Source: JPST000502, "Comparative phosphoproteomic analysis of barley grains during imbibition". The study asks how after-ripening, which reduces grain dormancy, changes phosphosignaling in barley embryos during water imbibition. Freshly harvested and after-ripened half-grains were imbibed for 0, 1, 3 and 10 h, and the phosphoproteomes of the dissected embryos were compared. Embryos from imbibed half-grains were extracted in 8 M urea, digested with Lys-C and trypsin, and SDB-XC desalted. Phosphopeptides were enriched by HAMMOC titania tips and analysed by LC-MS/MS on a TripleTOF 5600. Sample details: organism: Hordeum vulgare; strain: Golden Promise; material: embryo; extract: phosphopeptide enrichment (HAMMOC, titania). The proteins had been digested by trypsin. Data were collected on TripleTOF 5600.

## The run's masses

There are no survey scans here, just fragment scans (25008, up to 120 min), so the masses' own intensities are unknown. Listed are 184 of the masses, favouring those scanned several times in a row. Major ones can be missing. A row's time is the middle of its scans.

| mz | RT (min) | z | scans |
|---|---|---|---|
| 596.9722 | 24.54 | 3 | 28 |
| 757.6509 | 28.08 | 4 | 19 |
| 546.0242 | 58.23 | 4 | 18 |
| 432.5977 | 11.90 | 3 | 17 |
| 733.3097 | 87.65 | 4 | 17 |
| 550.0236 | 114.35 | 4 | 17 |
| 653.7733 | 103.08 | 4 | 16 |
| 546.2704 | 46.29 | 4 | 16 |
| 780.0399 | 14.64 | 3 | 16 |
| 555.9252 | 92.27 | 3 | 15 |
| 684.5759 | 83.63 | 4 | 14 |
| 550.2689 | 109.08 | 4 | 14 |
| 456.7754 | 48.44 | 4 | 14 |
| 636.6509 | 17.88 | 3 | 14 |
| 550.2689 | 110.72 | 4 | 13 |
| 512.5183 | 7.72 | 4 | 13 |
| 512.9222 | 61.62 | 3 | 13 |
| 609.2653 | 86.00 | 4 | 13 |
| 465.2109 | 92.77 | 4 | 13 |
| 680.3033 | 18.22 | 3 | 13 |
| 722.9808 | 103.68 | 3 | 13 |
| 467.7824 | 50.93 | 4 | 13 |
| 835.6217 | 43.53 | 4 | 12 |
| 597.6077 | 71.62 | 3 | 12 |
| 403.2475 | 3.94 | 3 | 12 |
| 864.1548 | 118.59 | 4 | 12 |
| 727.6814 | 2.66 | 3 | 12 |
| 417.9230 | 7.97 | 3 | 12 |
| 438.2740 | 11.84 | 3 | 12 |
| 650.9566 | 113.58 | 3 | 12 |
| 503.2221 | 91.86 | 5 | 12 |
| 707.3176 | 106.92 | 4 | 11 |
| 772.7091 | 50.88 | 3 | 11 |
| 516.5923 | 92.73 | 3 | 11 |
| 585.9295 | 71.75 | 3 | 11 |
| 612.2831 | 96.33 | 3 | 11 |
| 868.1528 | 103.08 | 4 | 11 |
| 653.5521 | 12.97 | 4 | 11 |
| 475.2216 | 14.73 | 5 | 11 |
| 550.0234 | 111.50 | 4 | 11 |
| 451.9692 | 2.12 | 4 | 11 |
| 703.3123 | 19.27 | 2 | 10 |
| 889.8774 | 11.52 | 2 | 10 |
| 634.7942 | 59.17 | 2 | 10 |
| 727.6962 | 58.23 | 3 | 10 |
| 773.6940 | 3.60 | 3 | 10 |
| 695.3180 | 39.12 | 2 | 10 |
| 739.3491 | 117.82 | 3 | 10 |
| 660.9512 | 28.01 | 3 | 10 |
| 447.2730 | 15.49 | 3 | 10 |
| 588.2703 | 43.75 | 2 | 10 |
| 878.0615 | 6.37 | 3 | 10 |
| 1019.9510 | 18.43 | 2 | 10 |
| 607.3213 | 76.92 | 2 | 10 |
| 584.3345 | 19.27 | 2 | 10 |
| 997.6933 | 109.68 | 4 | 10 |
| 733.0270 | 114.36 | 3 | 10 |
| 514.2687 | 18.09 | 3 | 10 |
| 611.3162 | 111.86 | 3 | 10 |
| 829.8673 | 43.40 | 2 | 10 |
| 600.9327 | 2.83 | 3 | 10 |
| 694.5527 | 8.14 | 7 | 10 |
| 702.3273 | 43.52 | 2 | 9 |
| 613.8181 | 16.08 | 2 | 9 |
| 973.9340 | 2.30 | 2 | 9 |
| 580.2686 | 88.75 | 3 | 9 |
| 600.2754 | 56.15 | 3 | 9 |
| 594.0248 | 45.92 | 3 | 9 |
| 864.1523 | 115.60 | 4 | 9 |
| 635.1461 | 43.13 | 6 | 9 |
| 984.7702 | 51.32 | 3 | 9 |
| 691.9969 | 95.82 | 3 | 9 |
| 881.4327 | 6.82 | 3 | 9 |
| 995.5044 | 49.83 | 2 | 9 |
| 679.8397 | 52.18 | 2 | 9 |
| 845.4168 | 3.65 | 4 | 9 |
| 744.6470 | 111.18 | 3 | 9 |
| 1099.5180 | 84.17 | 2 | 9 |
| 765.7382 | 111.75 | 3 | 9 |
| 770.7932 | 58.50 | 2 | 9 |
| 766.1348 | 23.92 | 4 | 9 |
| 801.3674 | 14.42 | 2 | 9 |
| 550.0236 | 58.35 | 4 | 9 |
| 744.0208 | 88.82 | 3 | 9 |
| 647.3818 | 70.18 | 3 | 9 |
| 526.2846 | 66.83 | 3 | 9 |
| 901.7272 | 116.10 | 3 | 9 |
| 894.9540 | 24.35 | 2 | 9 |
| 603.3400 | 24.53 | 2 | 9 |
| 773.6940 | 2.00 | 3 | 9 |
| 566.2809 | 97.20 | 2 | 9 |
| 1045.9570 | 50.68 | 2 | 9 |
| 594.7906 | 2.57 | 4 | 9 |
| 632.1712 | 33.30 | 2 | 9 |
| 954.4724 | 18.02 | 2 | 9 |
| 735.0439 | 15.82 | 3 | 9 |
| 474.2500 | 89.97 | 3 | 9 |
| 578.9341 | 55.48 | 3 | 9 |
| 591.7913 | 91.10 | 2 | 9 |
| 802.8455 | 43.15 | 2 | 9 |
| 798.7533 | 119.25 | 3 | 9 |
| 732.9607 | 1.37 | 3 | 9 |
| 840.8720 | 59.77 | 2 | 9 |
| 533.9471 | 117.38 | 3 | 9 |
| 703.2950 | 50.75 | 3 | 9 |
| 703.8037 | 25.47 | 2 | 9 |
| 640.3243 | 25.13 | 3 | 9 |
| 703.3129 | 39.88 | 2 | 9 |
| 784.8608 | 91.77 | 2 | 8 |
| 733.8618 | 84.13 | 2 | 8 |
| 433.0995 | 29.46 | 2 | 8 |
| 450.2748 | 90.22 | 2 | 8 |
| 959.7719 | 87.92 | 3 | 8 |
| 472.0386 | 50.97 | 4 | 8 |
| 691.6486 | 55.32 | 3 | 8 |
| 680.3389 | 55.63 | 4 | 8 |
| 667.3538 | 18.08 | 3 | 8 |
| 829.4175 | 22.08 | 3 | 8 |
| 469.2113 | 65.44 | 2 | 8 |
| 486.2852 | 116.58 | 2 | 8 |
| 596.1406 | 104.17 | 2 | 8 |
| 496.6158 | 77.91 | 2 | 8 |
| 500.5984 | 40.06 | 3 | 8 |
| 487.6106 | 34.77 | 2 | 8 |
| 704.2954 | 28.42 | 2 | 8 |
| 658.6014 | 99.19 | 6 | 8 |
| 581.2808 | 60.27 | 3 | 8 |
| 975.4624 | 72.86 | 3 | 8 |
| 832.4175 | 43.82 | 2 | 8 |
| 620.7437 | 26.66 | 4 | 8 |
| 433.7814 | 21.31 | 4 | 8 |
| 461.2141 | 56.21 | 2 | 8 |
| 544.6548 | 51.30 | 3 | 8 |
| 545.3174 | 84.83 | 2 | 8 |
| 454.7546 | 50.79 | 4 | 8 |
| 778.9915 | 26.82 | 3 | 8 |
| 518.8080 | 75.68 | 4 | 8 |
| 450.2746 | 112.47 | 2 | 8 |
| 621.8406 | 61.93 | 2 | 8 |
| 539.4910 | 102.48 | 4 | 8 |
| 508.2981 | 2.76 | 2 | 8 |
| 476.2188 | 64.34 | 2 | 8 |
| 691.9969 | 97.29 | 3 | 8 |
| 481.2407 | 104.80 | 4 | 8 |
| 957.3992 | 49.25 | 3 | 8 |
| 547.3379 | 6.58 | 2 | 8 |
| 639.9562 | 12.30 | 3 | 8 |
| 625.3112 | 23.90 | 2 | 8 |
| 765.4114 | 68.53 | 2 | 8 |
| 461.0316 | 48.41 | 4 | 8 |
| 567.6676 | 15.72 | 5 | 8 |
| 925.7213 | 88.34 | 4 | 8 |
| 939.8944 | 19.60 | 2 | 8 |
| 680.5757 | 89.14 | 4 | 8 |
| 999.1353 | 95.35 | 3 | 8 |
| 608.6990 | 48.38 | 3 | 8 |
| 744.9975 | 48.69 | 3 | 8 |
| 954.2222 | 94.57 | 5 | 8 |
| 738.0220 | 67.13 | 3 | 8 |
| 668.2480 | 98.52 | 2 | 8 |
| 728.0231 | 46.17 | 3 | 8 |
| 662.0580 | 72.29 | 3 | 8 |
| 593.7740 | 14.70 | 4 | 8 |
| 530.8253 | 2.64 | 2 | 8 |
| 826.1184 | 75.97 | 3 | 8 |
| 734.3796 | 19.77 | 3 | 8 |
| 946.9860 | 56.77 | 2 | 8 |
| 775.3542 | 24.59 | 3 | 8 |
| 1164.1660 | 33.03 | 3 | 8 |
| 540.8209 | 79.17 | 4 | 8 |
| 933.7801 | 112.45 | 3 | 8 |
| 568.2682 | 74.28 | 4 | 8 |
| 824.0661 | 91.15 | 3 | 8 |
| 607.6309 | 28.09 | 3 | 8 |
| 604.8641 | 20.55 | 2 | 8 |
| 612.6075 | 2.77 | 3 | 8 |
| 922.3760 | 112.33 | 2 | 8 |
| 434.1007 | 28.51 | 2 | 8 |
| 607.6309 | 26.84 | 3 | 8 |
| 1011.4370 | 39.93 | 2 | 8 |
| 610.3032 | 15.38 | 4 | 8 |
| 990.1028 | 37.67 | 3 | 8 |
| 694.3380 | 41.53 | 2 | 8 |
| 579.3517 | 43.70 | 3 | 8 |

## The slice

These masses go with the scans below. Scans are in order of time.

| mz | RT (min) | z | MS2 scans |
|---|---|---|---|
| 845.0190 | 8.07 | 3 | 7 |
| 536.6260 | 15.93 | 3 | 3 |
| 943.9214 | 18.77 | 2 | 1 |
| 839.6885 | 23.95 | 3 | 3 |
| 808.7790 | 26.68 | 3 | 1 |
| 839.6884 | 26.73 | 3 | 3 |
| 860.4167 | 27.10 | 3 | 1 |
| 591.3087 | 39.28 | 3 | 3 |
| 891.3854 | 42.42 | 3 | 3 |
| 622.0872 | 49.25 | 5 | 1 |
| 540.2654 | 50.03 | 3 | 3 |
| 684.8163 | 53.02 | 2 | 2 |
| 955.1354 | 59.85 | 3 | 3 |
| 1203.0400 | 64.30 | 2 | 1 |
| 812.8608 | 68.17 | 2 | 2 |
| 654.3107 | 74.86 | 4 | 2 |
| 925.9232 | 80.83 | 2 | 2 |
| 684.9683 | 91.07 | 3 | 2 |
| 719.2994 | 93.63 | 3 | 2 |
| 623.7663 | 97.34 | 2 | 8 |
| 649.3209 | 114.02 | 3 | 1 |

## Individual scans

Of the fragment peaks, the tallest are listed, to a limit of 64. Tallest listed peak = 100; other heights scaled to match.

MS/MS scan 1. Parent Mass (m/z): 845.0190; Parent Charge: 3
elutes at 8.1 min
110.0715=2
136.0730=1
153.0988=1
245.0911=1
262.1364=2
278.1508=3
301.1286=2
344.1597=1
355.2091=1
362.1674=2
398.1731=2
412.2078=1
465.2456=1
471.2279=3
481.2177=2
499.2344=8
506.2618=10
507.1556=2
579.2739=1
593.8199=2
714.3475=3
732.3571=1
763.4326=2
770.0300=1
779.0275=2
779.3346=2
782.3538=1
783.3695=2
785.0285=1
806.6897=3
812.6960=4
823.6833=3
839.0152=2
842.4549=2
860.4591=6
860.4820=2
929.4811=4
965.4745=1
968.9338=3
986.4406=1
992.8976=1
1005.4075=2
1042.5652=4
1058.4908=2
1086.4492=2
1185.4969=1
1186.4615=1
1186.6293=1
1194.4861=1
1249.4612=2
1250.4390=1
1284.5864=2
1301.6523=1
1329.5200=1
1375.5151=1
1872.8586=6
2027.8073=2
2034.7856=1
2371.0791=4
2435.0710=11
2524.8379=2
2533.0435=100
Peak labels: 110.0715: imm. H, 136.0730: imm. Y, 262.1364: y2, 344.1597: b3-18, 355.2091: internal-PTR, 362.1674: b3, 465.2456: y8-98^2, 481.2177: b4-18, 499.2344: b4, 506.2618: y4, 507.1556: internal-PM[Oxidation]M[Oxidation]D, 593.8199: y11-98^2, 823.6833: p-64^3, 839.0152: p-18^3, 842.4549: y7-18, 860.4591: y7, 929.4811: y8-98, 968.9338: y17-98^2, 1005.4075: b17-18^2, 1042.5652: y9-98, 1086.4492: y18^2, 1186.6293: y11-98, 1249.4612: b10, 1284.5864: y11, 1301.6523: y12-98, 1375.5151: b12-18, 2027.8073: b17, 2034.7856: y17, 2533.0435: p
Suggested sequence: TPYHPM[Oxidation]M[Oxidation]DEDGSLS[Phospho]PTRPFDK - 0.90

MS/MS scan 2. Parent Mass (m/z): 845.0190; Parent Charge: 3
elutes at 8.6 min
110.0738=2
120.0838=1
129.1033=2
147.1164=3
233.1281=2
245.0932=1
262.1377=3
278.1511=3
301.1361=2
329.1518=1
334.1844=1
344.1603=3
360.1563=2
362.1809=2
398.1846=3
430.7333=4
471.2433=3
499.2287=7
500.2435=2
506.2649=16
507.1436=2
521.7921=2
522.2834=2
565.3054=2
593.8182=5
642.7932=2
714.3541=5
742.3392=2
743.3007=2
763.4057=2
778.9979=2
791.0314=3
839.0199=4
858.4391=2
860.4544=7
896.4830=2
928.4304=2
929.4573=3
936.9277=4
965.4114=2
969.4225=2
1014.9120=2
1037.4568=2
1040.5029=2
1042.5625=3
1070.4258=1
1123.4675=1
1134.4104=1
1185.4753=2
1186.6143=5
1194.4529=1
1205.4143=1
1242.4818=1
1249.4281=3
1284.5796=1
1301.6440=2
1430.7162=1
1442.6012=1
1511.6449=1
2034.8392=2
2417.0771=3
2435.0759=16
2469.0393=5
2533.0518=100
The same precursor as scan 1. Shared peaks include scan 1's b4, y2, y4, y7 and y11.
Peak labels: 110.0738: imm. H, 262.1377: y2, 344.1603: b3-18, 430.7333: y7^2, 499.2287: b4, 506.2649: y4, 521.7921: y9-98^2, 565.3054: y10-98^2, 593.8182: y11-98^2, 642.7932: y11^2, 714.3541: internal-PTRPFD, 743.3007: b6, 763.4057: y6, 839.0199: p-18^3, 860.4544: y7, 965.4114: b17-98^2, 1037.4568: y18-98^2, 1042.5625: y9-98, 1134.4104: b9, 1185.4753: b20-17^2, 1186.6143: y11-98, 1249.4281: b10, 1284.5796: y11, 1301.6440: y12-98, 1430.7162: y13-98, 1511.6449: y13-17, 2034.8392: y17
Suggested sequence: TPYHPM[Oxidation]M[Oxidation]DEDGSLS[Phospho]PTRPFDK - 0.90; or TPYHPM[Oxidation]M[Oxidation]DEDGS[Phospho]LSPTRPFDK - 0.05
The doubt is over which residue is modified.

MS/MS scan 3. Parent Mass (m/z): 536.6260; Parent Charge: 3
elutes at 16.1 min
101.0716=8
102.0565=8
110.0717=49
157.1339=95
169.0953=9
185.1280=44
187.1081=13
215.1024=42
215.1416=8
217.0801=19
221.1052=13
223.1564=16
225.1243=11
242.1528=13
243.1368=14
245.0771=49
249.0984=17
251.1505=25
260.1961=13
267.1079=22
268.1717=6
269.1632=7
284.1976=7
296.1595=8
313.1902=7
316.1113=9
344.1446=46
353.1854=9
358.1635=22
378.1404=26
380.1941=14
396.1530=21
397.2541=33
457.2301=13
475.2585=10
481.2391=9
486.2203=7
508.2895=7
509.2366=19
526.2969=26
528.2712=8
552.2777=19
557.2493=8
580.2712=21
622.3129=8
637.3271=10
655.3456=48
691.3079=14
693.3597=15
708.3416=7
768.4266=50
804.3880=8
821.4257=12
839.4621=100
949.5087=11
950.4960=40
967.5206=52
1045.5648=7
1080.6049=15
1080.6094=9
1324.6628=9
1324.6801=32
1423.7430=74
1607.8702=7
Peak labels: 101.0716: imm. Q, 102.0565: imm. E, 110.0717: imm. H, 157.1339: a2, 185.1280: b2, 187.1081: internal-VD-28, 215.1024: internal-VD, 217.0801: internal-DE-28, 223.1564: internal-HL-28, 245.0771: internal-DE, 249.0984: internal-EH-18, 251.1505: internal-HL, 260.1961: y2, 267.1079: internal-EH, 284.1976: b3, 344.1446: internal-VDE, 358.1635: internal-DEL, 378.1404: internal-EEH-18, 380.1941: internal-EHL, 396.1530: internal-EEH, 397.2541: y3, 457.2301: internal-LVDE, 475.2585: y8-18^2, 486.2203: internal-DELQ, 508.2895: y4-18, 509.2366: internal-LEEH, 526.2969: y4, 528.2712: b5, 637.3271: y5-18, 655.3456: y5, 768.4266: y6, 839.4621: y7, 949.5087: y8-18, 950.4960: y8-17, 967.5206: y8, 1080.6049: y9, 1324.6801: y11, 1423.7430: y12, 1607.8702: p
Suggested sequence: ALVDELQALEEHLK - 0.99

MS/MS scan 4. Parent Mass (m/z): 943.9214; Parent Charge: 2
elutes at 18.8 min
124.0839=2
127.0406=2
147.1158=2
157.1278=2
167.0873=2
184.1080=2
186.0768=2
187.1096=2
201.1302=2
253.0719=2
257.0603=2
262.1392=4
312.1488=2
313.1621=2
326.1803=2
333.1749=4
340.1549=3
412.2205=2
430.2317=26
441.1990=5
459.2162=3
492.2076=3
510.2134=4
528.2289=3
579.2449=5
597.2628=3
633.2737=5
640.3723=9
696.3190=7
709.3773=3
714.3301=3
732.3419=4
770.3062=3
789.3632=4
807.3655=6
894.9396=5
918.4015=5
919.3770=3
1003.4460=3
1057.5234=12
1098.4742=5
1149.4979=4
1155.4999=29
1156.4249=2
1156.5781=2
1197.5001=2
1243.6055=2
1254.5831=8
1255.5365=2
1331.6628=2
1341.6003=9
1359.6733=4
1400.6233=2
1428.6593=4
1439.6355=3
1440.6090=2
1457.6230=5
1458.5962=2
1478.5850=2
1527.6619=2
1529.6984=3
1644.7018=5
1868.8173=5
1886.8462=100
Peak labels: 187.1096: internal-SV, 262.1392: y2, 333.1749: y3, 340.1549: b3-18, 412.2205: y4-18, 430.2317: y4, 441.1990: b4-18, 459.2162: b4, 528.2289: b5-18, 633.2737: b6, 640.3723: y6, 709.3773: y7-98, 714.3301: b7-18, 732.3419: b7, 789.3632: b8, 807.3655: y7, 894.9396: p-98^2, 918.4015: y8-17, 1057.5234: y10-98, 1098.4742: y9, 1149.4979: b11-98, 1155.4999: y10, 1156.5781: y11-98, 1254.5831: y11, 1341.6003: y12, 1428.6593: y13, 1439.6355: b13-18, 1440.6090: b13-17, 1457.6230: b13, 1529.6984: y14, 1644.7018: y15, 1886.8462: p
Suggested sequence: ELDTSSVGYQS[Phospho]PLPADK - 0.99

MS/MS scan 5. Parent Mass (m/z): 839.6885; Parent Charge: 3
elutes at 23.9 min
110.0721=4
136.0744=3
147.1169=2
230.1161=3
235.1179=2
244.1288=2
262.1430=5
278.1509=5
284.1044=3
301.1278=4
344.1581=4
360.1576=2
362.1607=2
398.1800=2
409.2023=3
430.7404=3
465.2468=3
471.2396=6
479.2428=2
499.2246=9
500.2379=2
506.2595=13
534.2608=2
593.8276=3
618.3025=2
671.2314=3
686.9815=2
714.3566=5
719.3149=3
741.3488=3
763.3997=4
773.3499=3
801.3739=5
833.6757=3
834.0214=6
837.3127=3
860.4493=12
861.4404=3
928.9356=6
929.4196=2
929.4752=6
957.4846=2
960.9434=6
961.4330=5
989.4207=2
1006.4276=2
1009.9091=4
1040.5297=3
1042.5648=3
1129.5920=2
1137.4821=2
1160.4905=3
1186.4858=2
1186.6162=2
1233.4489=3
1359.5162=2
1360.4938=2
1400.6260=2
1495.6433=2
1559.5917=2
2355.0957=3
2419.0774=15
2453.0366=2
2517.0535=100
Against scan 1, the neutral mass is about 15.99 Da lighter. Shared peaks include scan 1's b4, y2, y4 and y7. Moved by the same mass: that scan's b10 to 1233.4489.
Peak labels: 110.0721: imm. H, 136.0744: imm. Y, 244.1288: y2-18, 262.1430: y2, 344.1581: b3-18, 398.1800: internal-PYH, 409.2023: y3, 430.7404: y7^2, 465.2468: y8-98^2, 499.2246: b4, 506.2595: y4, 714.3566: internal-PTRPFD, 763.3997: y6, 773.3499: y14-98^2, 833.6757: p-18^3, 834.0214: p-17^3, 860.4493: y7, 929.4752: y8-98, 960.9434: y17-98^2, 1009.9091: y17^2, 1042.5648: y9-98, 1129.5920: y10-98, 1186.6162: y11-98, 1233.4489: b10, 1359.5162: b12-18, 1559.5917: b14-98
Suggested sequence: TPYHPM[Oxidation]MDEDGSLS[Phospho]PTRPFDK - 0.99

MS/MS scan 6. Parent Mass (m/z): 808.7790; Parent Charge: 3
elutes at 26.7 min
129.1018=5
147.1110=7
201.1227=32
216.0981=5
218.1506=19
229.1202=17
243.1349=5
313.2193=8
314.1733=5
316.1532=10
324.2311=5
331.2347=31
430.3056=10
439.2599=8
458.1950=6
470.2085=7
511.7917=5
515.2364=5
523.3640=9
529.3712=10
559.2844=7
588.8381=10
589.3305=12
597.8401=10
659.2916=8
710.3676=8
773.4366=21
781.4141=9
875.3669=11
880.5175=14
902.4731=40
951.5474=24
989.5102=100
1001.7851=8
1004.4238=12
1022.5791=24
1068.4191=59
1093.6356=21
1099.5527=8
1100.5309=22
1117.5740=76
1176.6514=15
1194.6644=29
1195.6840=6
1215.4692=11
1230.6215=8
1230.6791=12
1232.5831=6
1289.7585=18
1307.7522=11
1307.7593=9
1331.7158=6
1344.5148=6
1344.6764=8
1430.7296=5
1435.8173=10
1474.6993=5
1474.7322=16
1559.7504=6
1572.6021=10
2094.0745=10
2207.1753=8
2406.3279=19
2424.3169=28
Peak labels: 129.1018: y1-18, 147.1110: y1, 201.1227: y2-17, 216.0981: internal-QS, 218.1506: y2, 229.1202: internal-LD, 313.2193: b3, 314.1733: internal-DVV, 324.2311: internal-PIL, 331.2347: y3, 430.3056: y4, 511.7917: b10^2, 523.3640: b5, 529.3712: y5, 559.2844: y10^2, 588.8381: b12-18^2, 589.3305: b12-17^2, 597.8401: b12^2, 773.4366: y7, 880.5175: b8, 902.4731: y8, 951.5474: b9, 989.5102: y9, 1022.5791: b10, 1093.6356: b11, 1099.5527: y10-18, 1100.5309: y10-17, 1117.5740: y10, 1176.6514: b12-18, 1194.6644: b12, 1230.6791: y11, 1289.7585: b13-18, 1307.7593: b13, 1331.7158: y12, 1435.8173: b14, 2094.0745: b20, 2207.1753: b21, 2424.3169: p
Suggested sequence: KLAPILDEAAATLQSEEDVVIAK - 0.99

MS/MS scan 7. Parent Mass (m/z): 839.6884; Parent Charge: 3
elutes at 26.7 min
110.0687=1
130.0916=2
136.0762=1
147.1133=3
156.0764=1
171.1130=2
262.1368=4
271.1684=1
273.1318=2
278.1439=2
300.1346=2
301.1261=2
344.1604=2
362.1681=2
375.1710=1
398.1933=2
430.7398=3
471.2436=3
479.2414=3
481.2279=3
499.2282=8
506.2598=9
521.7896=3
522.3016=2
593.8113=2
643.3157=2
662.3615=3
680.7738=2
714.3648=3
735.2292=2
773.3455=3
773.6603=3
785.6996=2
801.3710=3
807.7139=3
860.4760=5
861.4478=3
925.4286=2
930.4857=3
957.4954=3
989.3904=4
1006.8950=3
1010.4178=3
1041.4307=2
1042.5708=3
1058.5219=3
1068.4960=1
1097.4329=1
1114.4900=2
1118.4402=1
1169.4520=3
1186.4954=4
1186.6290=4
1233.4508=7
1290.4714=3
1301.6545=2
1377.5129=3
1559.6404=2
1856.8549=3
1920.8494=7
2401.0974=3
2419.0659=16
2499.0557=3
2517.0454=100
Same precursor as scan 5, but 3 min later. A modification may sit on another residue here, which would move the fragments between the two sites. The peaks in common include scan 5's b4, b10, y2, y4 and y7^2.
Peak labels: 110.0687: imm. H, 136.0762: imm. Y, 147.1133: y1, 171.1130: a2, 262.1368: y2, 344.1604: b3-18, 362.1681: b3, 430.7398: y7^2, 481.2279: b4-18, 499.2282: b4, 506.2598: y4, 521.7896: y9-98^2, 593.8113: y11-98^2, 662.3615: y5, 735.2292: internal-PMM[Oxidation]DED, 860.4760: y7, 989.3904: b8, 1010.4178: y8-17, 1042.5708: y9-98, 1118.4402: b9, 1169.4520: b10-64, 1186.6290: y11-98, 1233.4508: b10, 1290.4714: b11, 1301.6545: y12-98, 1377.5129: b12, 1559.6404: b14-98, 1920.8494: y17-98, 2517.0454: p
Suggested sequence: TPYHPMM[Oxidation]DEDGSLS[Phospho]PTRPFDK - 0.55; or TPYHPM[Oxidation]MDEDGSLS[Phospho]PTRPFDK - 0.40
The doubt is over which residue is modified.

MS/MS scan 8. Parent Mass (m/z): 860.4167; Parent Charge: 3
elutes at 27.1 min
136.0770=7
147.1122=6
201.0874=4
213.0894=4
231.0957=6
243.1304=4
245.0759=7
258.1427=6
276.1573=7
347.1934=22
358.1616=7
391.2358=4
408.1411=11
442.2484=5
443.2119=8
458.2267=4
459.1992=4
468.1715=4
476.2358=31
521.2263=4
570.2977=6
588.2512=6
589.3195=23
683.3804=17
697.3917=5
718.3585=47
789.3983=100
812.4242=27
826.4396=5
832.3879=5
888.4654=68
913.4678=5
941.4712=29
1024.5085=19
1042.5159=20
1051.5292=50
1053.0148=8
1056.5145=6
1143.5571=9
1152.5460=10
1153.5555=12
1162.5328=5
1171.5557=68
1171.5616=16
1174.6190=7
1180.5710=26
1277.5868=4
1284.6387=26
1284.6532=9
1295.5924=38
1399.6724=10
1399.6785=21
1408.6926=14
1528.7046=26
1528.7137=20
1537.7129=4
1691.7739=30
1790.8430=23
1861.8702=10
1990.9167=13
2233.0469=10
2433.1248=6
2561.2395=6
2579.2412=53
Peak labels: 136.0770: imm. Y, 147.1122: y1, 201.0874: internal-AE, 231.0957: internal-ET, 245.0759: internal-DE, 258.1427: a3, 276.1573: y2, 347.1934: y3, 358.1616: internal-EID, 408.1411: internal-DEY, 443.2119: internal-AEIE, 458.2267: y4-18, 476.2358: y4, 521.2263: internal-IDEY, 570.2977: b5, 589.3195: y5, 683.3804: b6, 718.3585: y6, 789.3983: y7, 812.4242: b7, 888.4654: y8, 913.4678: a8, 941.4712: b8, 1024.5085: b9-18, 1042.5159: b9, 1051.5292: y9, 1143.5571: b20-18^2, 1152.5460: b20^2, 1153.5555: b10-18, 1171.5616: b10, 1180.5710: y10, 1277.5868: y11-18, 1284.6387: b11, 1295.5924: y11, 1399.6724: b12, 1408.6926: y12, 1528.7137: b13, 1537.7129: y13, 1691.7739: b14, 1790.8430: b15, 1861.8702: b16, 1990.9167: b17, 2233.0469: b19, 2433.1248: b21, 2579.2412: p
Suggested sequence: DGLRQLEETEIDEYVAEIEAEK - 0.99

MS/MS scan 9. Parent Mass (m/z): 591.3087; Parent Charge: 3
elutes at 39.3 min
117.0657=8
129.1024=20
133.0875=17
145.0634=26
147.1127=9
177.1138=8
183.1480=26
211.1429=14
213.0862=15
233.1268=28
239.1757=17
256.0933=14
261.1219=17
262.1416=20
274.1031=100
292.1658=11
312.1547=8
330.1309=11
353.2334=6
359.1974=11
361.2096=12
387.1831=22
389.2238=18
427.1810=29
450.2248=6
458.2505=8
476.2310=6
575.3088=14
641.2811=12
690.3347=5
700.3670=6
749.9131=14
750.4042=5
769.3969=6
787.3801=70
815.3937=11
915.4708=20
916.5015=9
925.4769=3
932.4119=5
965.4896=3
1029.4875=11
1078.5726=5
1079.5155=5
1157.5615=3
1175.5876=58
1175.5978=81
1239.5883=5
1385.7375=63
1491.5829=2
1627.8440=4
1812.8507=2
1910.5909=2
Peak labels: 117.0657: a2, 129.1024: y1-18, 145.0634: b2, 147.1127: y1, 183.1480: internal-IP-28, 211.1429: internal-IP, 213.0862: internal-PD, 233.1268: internal-PY-28, 256.0933: b3-18, 261.1219: internal-PY, 262.1416: y2, 274.1031: b3, 292.1658: internal-YK, 312.1547: internal-PDV, 330.1309: internal-DVD, 361.2096: y3, 387.1831: b4, 427.1810: internal-PDVD, 458.2505: y8^2, 476.2310: y4, 575.3088: y5, 641.2811: internal-PDVDVD, 690.3347: y6, 700.3670: internal-PYKPDV, 749.9131: y13^2, 787.3801: y7, 915.4708: y8, 1157.5615: y10-18, 1175.5978: y10, 1385.7375: y12, 1627.8440: y14
Suggested sequence: SGEIPIPYKPDVDVDK - 0.99

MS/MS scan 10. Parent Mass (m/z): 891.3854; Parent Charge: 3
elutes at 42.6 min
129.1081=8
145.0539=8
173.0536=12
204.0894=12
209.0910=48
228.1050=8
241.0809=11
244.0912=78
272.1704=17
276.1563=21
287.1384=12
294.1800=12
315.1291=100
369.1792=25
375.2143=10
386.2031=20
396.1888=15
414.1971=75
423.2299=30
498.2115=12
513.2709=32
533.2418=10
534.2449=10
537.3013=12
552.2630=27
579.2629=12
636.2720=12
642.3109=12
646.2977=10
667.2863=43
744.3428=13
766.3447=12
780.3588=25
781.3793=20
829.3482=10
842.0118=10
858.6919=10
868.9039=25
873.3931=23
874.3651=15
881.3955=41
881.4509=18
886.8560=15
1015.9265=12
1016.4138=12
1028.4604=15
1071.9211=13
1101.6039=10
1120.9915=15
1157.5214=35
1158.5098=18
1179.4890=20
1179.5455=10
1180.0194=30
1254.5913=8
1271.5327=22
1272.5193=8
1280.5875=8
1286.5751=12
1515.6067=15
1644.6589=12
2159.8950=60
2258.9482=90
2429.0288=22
Peak labels: 173.0536: b2, 244.0912: b3, 276.1563: y2, 315.1291: b4, 386.2031: a5, 396.1888: b5-18, 414.1971: b5, 423.2299: y3, 513.2709: b6, 534.2449: y4-18, 552.2630: y4, 579.2629: b11^2, 636.2720: y10^2, 642.3109: b7, 667.2863: y5, 780.3588: y6, 1015.9265: y16^2, 1028.4604: y8, 1071.9211: y17-17^2, 1120.9915: y18-18^2, 1157.5214: b11, 1179.4890: y19^2, 1271.5327: y10, 1286.5751: b12, 1515.6067: y12, 1644.6589: b15, 2159.8950: y17, 2258.9482: y18, 2429.0288: y20
Suggested sequence: DGAAVVEEEKEEDNEM[Oxidation]TLDEFEK - 0.99

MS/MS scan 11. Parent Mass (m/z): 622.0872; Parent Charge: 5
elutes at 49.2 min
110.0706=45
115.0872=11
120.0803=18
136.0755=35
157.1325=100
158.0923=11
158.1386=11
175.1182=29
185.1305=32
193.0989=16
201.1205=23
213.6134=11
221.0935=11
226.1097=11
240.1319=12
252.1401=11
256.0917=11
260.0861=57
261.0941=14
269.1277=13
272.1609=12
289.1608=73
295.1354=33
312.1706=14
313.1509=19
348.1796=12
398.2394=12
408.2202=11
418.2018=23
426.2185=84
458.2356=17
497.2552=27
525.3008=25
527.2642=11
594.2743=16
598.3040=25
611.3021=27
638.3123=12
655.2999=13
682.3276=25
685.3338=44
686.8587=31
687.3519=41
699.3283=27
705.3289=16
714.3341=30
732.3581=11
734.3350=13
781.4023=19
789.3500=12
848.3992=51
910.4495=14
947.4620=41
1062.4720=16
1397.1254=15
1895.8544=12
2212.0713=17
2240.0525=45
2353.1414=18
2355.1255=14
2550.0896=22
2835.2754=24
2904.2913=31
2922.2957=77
Peak labels: 110.0706: imm. H, 136.0755: imm. Y, 157.1325: a2, 158.0923: y1-17, 175.1182: y1, 185.1305: b2, 213.6134: y4^2, 221.0935: internal-GY, 260.0861: internal-SGD, 272.1609: b3, 289.1608: y3, 426.2185: y4, 497.2552: y5, 594.2743: y6-17, 611.3021: y6, 682.3276: y7, 734.3350: y17^3, 781.4023: y8, 910.4495: y9, 2550.0896: y20, 2835.2754: y23, 2904.2913: y24-18, 2922.2957: y24
Suggested sequence: ALSGDLGYEENC[Glutathione]RRVVEEVANAHGGR - 0.35

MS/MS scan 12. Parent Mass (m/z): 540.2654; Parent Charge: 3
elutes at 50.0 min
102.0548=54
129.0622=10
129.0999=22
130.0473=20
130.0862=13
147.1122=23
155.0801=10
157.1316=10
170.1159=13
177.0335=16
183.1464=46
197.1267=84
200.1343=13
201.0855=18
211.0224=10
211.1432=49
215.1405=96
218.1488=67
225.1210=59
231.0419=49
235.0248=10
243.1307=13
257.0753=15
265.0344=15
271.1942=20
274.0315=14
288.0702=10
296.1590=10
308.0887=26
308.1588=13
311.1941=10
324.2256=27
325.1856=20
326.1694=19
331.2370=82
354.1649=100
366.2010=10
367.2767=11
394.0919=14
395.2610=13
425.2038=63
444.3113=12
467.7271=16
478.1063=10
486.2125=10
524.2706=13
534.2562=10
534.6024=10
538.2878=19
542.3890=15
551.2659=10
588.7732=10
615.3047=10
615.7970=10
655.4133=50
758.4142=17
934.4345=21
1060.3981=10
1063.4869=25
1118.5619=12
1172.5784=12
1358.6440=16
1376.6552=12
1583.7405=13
Peak labels: 102.0548: a1, 130.0862: y1-17, 147.1122: y1, 183.1464: internal-PI-28, 201.0855: internal-EA, 211.1432: internal-PI, 215.1405: a2, 218.1488: y2, 225.1210: b2-18, 243.1307: b2, 271.1942: y5^2, 324.2256: internal-PII, 325.1856: internal-NPI, 331.2370: y3, 354.1649: b3-18, 395.2610: internal-PIIA, 425.2038: b4-18, 444.3113: y4, 534.2562: p-18^3, 538.2878: b5-18, 615.7970: y9-17^2, 655.4133: y6, 1060.3981: b7-18, 1063.4869: y7, 1358.6440: y10-18, 1376.6552: y10
Suggested sequence: ELEALC[Glutathione]NPIIAK - 0.90

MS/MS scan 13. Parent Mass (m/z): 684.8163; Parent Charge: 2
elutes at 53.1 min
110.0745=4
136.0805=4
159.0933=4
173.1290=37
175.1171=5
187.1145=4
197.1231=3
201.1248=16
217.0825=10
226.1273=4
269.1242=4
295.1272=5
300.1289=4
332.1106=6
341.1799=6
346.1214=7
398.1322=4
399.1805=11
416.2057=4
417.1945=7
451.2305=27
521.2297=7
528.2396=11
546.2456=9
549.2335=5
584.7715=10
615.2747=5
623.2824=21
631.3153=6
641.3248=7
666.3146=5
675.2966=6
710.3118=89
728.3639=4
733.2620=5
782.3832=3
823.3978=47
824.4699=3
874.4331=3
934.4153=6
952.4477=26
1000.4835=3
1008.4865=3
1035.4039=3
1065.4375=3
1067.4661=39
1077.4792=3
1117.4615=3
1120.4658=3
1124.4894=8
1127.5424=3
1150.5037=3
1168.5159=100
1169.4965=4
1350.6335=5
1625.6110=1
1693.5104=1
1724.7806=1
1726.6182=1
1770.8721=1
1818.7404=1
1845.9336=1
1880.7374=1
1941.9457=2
Peak labels: 173.1290: a2, 175.1171: y1, 201.1248: b2, 217.0825: internal-TD, 399.1805: b4-18, 417.1945: b4, 451.2305: y3, 528.2396: b5-18, 546.2456: b5, 549.2335: y4-17, 623.2824: y5, 641.3248: b6-18, 710.3118: y6, 823.3978: y7, 934.4153: y8-18, 952.4477: y8, 1067.4661: y9, 1150.5037: y10-18, 1168.5159: y10
Suggested sequence: SITDEISGDFER - 0.99

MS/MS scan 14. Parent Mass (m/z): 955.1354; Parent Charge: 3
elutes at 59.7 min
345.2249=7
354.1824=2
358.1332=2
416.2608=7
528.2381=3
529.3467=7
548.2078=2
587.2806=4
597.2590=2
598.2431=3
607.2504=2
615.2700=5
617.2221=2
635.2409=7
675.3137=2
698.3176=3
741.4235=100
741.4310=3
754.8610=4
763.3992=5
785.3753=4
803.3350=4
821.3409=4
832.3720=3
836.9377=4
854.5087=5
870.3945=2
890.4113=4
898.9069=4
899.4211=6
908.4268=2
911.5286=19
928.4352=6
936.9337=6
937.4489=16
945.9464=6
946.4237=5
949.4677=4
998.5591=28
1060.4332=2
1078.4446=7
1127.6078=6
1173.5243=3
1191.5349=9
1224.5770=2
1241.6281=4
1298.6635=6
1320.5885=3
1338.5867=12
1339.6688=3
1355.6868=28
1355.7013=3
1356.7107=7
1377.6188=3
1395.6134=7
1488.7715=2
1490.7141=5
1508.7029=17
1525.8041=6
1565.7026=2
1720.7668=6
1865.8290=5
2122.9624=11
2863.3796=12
Peak labels: 345.2249: y3, 358.1332: internal-GGNE, 416.2608: y4, 529.3467: y5, 548.2078: internal-PSS[Phospho]PV, 607.2504: a6, 635.2409: b6, 741.4235: y7, 763.3992: y16^2, 803.3350: b8-18, 821.3409: b8, 836.9377: y17^2, 854.5087: y8, 911.5286: y9, 949.4677: p-17^3, 998.5591: y10, 1060.4332: b10-18, 1078.4446: b10, 1127.6078: y11, 1173.5243: b11-18, 1191.5349: b11, 1298.6635: y13, 1320.5885: b12-18, 1338.5867: b12, 1355.6868: y14, 1377.6188: b13-18, 1395.6134: b13, 1508.7029: b14, 1525.8041: y16, 1565.7026: b15, 1865.8290: b18, 2122.9624: b21, 2863.3796: p
Suggested sequence: SPSS[Phospho]PVSVEQLFGIGGNESGIPDIAGLR - 0.65; or S[Phospho]PSSPVSVEQLFGIGGNESGIPDIAGLR - 0.20; or SPS[Phospho]SPVSVEQLFGIGGNESGIPDIAGLR - 0.15
The doubt is over which residue is modified.

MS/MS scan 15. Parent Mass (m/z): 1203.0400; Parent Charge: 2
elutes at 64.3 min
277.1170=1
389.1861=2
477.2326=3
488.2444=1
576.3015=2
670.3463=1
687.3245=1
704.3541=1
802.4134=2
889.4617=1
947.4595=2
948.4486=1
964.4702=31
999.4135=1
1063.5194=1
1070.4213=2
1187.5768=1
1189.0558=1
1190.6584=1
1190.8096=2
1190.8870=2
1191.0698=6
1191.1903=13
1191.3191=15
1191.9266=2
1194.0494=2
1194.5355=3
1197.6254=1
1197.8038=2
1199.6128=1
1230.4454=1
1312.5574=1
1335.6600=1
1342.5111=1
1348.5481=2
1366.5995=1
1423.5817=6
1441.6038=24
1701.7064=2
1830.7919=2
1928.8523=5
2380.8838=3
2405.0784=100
Peak labels: 687.3245: b6-17, 704.3541: b6, 948.4486: b8, 1194.0494: p-18^2, 1194.5355: p-17^2, 1701.7064: y14, 2405.0784: p
Suggested sequence: Q[Deamidated]EFGLKPM[Oxidation]NC[Carbamidomethyl]PGHC[Carbamidomethyl]LMFGHK - 0.40; or QEFGLKPM[Oxidation]NC[Carbamidomethyl]PGHC[Carbamidomethyl]LMFGHK as its M+1 isotope - 0.10; or QEFGLKPM[Oxidation]N[Deamidated]C[Carbamidomethyl]PGHC[Carbamidomethyl]LMFGHK - 0.05
Either deamidation, or the instrument picked a heavier isotope.

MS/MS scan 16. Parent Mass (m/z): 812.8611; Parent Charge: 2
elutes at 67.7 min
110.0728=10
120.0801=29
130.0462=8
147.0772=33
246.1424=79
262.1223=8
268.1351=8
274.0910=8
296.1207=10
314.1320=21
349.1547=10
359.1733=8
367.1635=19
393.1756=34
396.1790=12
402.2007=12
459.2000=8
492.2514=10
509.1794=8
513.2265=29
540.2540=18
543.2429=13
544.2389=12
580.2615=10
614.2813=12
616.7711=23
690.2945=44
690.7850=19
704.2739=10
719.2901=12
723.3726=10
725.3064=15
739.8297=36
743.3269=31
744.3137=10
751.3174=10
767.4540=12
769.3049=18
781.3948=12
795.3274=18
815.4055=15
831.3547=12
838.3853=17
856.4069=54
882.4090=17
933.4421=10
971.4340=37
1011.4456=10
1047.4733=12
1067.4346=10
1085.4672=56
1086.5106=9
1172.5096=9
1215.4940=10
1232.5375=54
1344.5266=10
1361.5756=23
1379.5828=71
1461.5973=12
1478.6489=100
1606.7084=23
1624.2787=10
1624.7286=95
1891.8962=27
Peak labels: 120.0801: imm. F, 147.0772: y1, 246.1424: y2, 296.1207: b3-18, 314.1320: b3, 367.1635: b4-18, 393.1756: y3, 402.2007: internal-TAQT, 513.2265: b5, 540.2540: y4, 614.2813: b6, 725.3064: b7-18, 743.3269: b7, 751.3174: y6-18, 769.3049: y6, 838.3853: b8-18, 856.4069: b8, 882.4090: y7, 971.4340: b9, 1011.4456: y8, 1085.4672: b10, 1215.4940: b11-17, 1232.5375: b11, 1361.5756: b12-18, 1379.5828: b12, 1461.5973: b13-17, 1478.6489: b13, 1624.7286: p
Suggested sequence: DPTAQTELDNFM[Oxidation]VQ - 0.95

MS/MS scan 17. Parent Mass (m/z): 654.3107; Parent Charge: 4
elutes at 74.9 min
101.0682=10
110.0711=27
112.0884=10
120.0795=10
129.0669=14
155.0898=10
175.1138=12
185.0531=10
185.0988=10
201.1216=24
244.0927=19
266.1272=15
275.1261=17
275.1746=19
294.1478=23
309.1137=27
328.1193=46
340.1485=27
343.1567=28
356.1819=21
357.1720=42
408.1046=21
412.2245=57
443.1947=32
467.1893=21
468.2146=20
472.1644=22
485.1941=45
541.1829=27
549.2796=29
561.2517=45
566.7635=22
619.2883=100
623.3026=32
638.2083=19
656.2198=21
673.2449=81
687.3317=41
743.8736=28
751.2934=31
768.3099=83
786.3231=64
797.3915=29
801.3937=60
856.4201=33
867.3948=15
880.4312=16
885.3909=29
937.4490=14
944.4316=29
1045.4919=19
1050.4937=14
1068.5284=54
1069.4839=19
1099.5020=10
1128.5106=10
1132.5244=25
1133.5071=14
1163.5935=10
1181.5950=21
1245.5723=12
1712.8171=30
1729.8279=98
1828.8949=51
Peak labels: 110.0711: imm. H, 120.0795: imm. F, 201.1216: internal-SI, 244.0927: internal-QD, 275.1261: internal-HH, 275.1746: y2, 309.1137: b3-18, 343.1567: internal-VQD, 412.2245: y3, 472.1644: internal-PDDSG, 549.2796: y4, 566.7635: y9^2, 623.3026: y10^2, 656.2198: b7-17, 673.2449: b7, 687.3317: y11^2, 743.8736: y12^2, 768.3099: b8-18, 786.3231: b8, 797.3915: y6, 801.3937: y13^2, 856.4201: y14-18^2, 867.3948: b9-18, 885.3909: b9, 944.4316: y7, 1045.4919: y8, 1132.5244: y9, 1181.5950: y10-64, 1712.8171: y14-17, 1729.8279: y14, 1828.8949: y15
Suggested sequence: NPDDSGSIVQDLQISTM[Oxidation]FTHHQK - 0.99

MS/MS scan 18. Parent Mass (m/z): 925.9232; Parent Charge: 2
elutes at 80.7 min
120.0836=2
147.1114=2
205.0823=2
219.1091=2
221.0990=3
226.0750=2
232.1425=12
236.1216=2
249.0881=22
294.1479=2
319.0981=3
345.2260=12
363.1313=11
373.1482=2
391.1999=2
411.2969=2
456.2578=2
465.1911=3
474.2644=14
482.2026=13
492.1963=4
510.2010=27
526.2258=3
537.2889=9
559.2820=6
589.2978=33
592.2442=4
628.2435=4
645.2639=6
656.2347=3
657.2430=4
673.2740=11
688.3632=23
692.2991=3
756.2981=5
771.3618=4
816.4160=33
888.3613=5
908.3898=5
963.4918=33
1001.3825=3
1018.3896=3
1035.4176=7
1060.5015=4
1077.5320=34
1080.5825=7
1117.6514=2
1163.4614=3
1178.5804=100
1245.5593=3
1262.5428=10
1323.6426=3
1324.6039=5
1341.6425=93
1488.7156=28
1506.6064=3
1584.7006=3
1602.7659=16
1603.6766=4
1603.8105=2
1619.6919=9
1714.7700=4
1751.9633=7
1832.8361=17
Peak labels: 120.0836: imm. F, 221.0990: a2, 232.1425: y2, 249.0881: b2, 345.2260: y3, 363.1313: b3, 456.2578: y4-18, 474.2644: y4, 492.1963: b4-18, 510.2010: b4, 526.2258: internal-TNFY, 589.2978: y5, 656.2347: b5-17, 673.2740: b5, 688.3632: y6, 756.2981: b6-18, 816.4160: y7, 888.3613: b7, 963.4918: y8, 1018.3896: b8-17, 1035.4176: b8, 1060.5015: y9-17, 1077.5320: y9, 1163.4614: b9, 1178.5804: y10, 1262.5428: b10, 1323.6426: y11-18, 1324.6039: y11-17, 1341.6425: y11, 1488.7156: y12, 1506.6064: b12, 1602.7659: y13, 1619.6919: b13
Suggested sequence: M[Oxidation]TNFYTNFQVDEIGR - 0.99

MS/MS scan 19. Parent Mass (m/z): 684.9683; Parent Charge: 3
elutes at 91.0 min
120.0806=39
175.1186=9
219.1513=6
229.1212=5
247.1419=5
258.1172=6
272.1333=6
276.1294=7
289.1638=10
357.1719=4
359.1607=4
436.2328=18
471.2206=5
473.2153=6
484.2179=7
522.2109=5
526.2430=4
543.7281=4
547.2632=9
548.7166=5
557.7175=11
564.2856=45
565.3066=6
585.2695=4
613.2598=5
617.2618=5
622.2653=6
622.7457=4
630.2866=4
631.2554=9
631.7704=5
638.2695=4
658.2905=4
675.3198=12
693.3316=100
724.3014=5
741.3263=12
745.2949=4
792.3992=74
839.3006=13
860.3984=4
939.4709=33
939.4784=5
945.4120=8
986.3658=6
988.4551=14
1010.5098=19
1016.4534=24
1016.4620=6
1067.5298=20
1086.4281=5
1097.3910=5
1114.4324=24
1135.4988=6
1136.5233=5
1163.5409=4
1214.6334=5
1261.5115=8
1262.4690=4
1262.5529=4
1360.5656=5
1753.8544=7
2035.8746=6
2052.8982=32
Peak labels: 120.0806: imm. F, 175.1186: y1, 219.1513: internal-FV-28, 247.1419: internal-FV, 272.1333: y2-17, 289.1638: y2, 436.2328: y3, 473.2153: b9-98^2, 484.2179: b5-98, 522.2109: b9^2, 547.2632: y4-17, 548.7166: b10-18^2, 557.7175: b10^2, 564.2856: y4, 613.2598: b6-98, 622.7457: b11-17^2, 631.2554: b11^2, 675.3198: y5-18, 693.3316: y5, 741.3263: b7-98, 745.2949: b13^2, 792.3992: y6, 839.3006: b7, 939.4709: y7, 945.4120: b9-98, 986.3658: b8, 1010.5098: y8, 1016.4534: b10-98, 1067.5298: y9, 1097.3910: b10-17, 1114.4324: b10, 1163.5409: b11-98, 1261.5115: b11, 1360.5656: b12, 1753.8544: y15-18, 2052.8982: p
Suggested sequence: S[Phospho]NSGREQFGAFVEQFNR - 0.75; or SNS[Phospho]GREQFGAFVEQFNR - 0.20
The doubt is over which residue is modified.

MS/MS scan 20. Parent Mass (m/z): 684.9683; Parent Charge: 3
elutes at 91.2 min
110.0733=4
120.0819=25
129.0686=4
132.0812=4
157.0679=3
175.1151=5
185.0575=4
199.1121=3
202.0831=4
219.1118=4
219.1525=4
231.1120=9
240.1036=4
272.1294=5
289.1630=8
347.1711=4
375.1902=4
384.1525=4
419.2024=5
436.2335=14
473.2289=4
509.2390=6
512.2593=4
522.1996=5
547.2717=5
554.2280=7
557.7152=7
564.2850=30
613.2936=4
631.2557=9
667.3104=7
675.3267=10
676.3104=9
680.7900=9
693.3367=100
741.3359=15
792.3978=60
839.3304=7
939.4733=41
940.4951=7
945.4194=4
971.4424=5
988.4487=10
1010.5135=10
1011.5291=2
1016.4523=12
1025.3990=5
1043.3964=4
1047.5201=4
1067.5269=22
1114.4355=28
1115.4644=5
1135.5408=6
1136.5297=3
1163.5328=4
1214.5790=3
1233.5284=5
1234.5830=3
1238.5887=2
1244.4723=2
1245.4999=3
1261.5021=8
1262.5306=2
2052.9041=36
Peak labels: 120.0819: imm. F, 185.0575: b2-17, 202.0831: b2, 219.1118: internal-AF, 289.1630: y2, 347.1711: y5^2, 419.2024: y3-17, 436.2335: y3, 522.1996: b9^2, 547.2717: y4-17, 557.7152: b10^2, 564.2850: y4, 631.2557: b11^2, 675.3267: y5-18, 676.3104: y5-17, 680.7900: b12^2, 693.3367: y5, 741.3359: b7-98, 792.3978: y6, 939.4733: y7, 945.4194: b9-98, 1010.5135: y8, 1016.4523: b10-98, 1025.3990: b9-18, 1043.3964: b9, 1067.5269: y9, 1114.4355: b10, 1163.5328: b11-98, 1214.5790: y10, 1244.4723: b11-17, 1261.5021: b11, 2052.9041: p
Suggested sequence: SNS[Phospho]GREQFGAFVEQFNR - 0.95

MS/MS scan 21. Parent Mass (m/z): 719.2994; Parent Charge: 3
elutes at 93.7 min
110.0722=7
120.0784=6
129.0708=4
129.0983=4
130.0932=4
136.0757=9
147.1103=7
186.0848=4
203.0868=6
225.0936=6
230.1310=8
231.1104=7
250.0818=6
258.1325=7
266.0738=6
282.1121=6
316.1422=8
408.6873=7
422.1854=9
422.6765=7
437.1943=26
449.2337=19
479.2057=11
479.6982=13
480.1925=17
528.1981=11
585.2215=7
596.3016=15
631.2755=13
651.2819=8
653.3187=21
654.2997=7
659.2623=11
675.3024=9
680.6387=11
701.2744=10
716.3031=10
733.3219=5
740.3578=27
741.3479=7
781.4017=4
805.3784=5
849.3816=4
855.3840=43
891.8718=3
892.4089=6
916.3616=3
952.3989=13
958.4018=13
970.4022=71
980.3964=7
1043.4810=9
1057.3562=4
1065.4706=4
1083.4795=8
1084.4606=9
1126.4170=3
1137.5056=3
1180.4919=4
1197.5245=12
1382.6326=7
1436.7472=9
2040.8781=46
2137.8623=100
Peak labels: 110.0722: imm. H, 120.0784: imm. F, 147.1103: y1, 449.2337: y5, 528.1981: b9-18^2, 585.2215: b10-17^2, 596.3016: y6, 653.3187: y7, 654.2997: y13-18^2, 733.3219: b7-98, 740.3578: y8, 855.3840: y9, 891.8718: y18-98^2, 952.3989: y10-18, 970.4022: y10, 1065.4706: y11-18, 1083.4795: y11, 1180.4919: y12-17, 1197.5245: y12, 1382.6326: y14
Suggested sequence: QFS[Phospho]HGHGQNIDDSGFGSGTK - 0.99

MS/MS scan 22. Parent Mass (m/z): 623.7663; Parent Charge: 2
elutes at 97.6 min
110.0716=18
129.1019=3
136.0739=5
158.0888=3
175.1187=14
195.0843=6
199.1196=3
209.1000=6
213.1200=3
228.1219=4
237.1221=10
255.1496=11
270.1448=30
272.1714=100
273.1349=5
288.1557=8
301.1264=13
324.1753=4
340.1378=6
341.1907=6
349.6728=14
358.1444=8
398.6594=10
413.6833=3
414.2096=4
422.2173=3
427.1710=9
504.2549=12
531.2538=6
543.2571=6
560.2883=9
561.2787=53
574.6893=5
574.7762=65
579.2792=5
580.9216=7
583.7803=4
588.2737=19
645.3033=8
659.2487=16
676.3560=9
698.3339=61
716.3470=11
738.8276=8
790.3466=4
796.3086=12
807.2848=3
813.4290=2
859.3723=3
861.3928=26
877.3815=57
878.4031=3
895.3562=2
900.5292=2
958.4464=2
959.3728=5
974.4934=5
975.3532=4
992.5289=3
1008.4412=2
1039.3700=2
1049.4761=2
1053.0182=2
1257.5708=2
Peak labels: 110.0716: imm. H, 136.0739: imm. Y, 175.1187: y1, 255.1496: y2-17, 270.1448: b3-18, 272.1714: y2, 273.1349: internal-YH-28, 288.1557: b3, 301.1264: internal-YH, 341.1907: y3-98, 349.6728: y6-98^2, 398.6594: y6^2, 414.2096: internal-LYH, 504.2549: y4-98, 531.2538: y9-98^2, 561.2787: y5-98, 574.7762: p-98^2, 588.2737: b5, 645.3033: b6, 659.2487: y5, 698.3339: y6-98, 790.3466: b7-18, 796.3086: y6, 861.3928: y7-98, 877.3815: b8-98, 959.3728: y7, 974.4934: y8-98, 975.3532: b8
Suggested sequence: SSLYHGYS[Phospho]PR - 0.99

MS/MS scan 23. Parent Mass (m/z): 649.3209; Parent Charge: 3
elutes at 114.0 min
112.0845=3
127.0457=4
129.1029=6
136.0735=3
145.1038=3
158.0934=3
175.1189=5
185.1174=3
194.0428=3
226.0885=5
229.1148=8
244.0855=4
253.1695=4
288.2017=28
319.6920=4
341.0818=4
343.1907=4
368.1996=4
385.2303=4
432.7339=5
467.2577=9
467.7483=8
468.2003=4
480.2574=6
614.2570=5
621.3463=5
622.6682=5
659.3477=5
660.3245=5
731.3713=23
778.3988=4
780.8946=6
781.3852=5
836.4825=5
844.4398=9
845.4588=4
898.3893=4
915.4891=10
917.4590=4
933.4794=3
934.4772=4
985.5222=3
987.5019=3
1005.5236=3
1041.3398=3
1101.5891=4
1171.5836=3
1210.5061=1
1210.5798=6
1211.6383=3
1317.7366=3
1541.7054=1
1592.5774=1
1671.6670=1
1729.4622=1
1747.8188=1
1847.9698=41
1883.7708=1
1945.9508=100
Peak labels: 158.0934: y1-17, 175.1189: y1, 229.1148: b2, 288.2017: y2, 319.6920: b5^2, 368.1996: b3-17, 432.7339: b7^2, 467.2577: b8-98^2, 480.2574: internal-PRPE, 621.3463: b5-17, 659.3477: b12-98^2, 660.3245: y5, 731.3713: y6, 780.8946: b14-98^2, 781.3852: y13^2, 844.4398: y7, 915.4891: y8, 933.4794: b8-98, 1945.9508: p
Suggested sequence: VERPRPES[Phospho]AIAENEIR - 0.99

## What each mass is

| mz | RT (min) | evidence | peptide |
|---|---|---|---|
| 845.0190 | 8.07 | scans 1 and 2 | TPYHPM[Oxidation]M[Oxidation]DEDGSLS[Phospho]PTRPFDK (site uncertain) |
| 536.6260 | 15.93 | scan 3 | ALVDELQALEEHLK |
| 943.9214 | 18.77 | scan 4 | ELDTSSVGYQS[Phospho]PLPADK |
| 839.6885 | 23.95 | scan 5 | TPYHPM[Oxidation]MDEDGSLS[Phospho]PTRPFDK |
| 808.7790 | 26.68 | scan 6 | KLAPILDEAAATLQSEEDVVIAK |
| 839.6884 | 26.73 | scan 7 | TPYHPMM[Oxidation]DEDGSLS[Phospho]PTRPFDK (site uncertain) |
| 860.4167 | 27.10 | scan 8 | DGLRQLEETEIDEYVAEIEAEK |
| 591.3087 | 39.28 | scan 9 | SGEIPIPYKPDVDVDK |
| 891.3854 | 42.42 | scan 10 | DGAAVVEEEKEEDNEM[Oxidation]TLDEFEK |
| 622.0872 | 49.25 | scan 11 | ALSGDLGYEENC[Glutathione]RRVVEEVANAHGGR (only a guess) |
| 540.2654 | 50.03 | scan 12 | ELEALC[Glutathione]NPIIAK |
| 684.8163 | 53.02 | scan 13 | SITDEISGDFER |
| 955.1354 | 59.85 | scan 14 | SPSS[Phospho]PVSVEQLFGIGGNESGIPDIAGLR (site uncertain) |
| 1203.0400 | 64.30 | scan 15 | Q[Deamidated]EFGLKPM[Oxidation]NC[Carbamidomethyl]PGHC[Carbamidomethyl]LMFGHK (only a guess) |
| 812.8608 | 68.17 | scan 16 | DPTAQTELDNFM[Oxidation]VQ |
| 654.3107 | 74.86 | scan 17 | NPDDSGSIVQDLQISTM[Oxidation]FTHHQK |
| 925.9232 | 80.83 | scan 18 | M[Oxidation]TNFYTNFQVDEIGR |
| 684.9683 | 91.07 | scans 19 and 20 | SNS[Phospho]GREQFGAFVEQFNR |
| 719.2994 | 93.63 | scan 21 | QFS[Phospho]HGHGQNIDDSGFGSGTK |
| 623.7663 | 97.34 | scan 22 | SSLYHGYS[Phospho]PR |
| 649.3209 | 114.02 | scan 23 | VERPRPES[Phospho]AIAENEIR |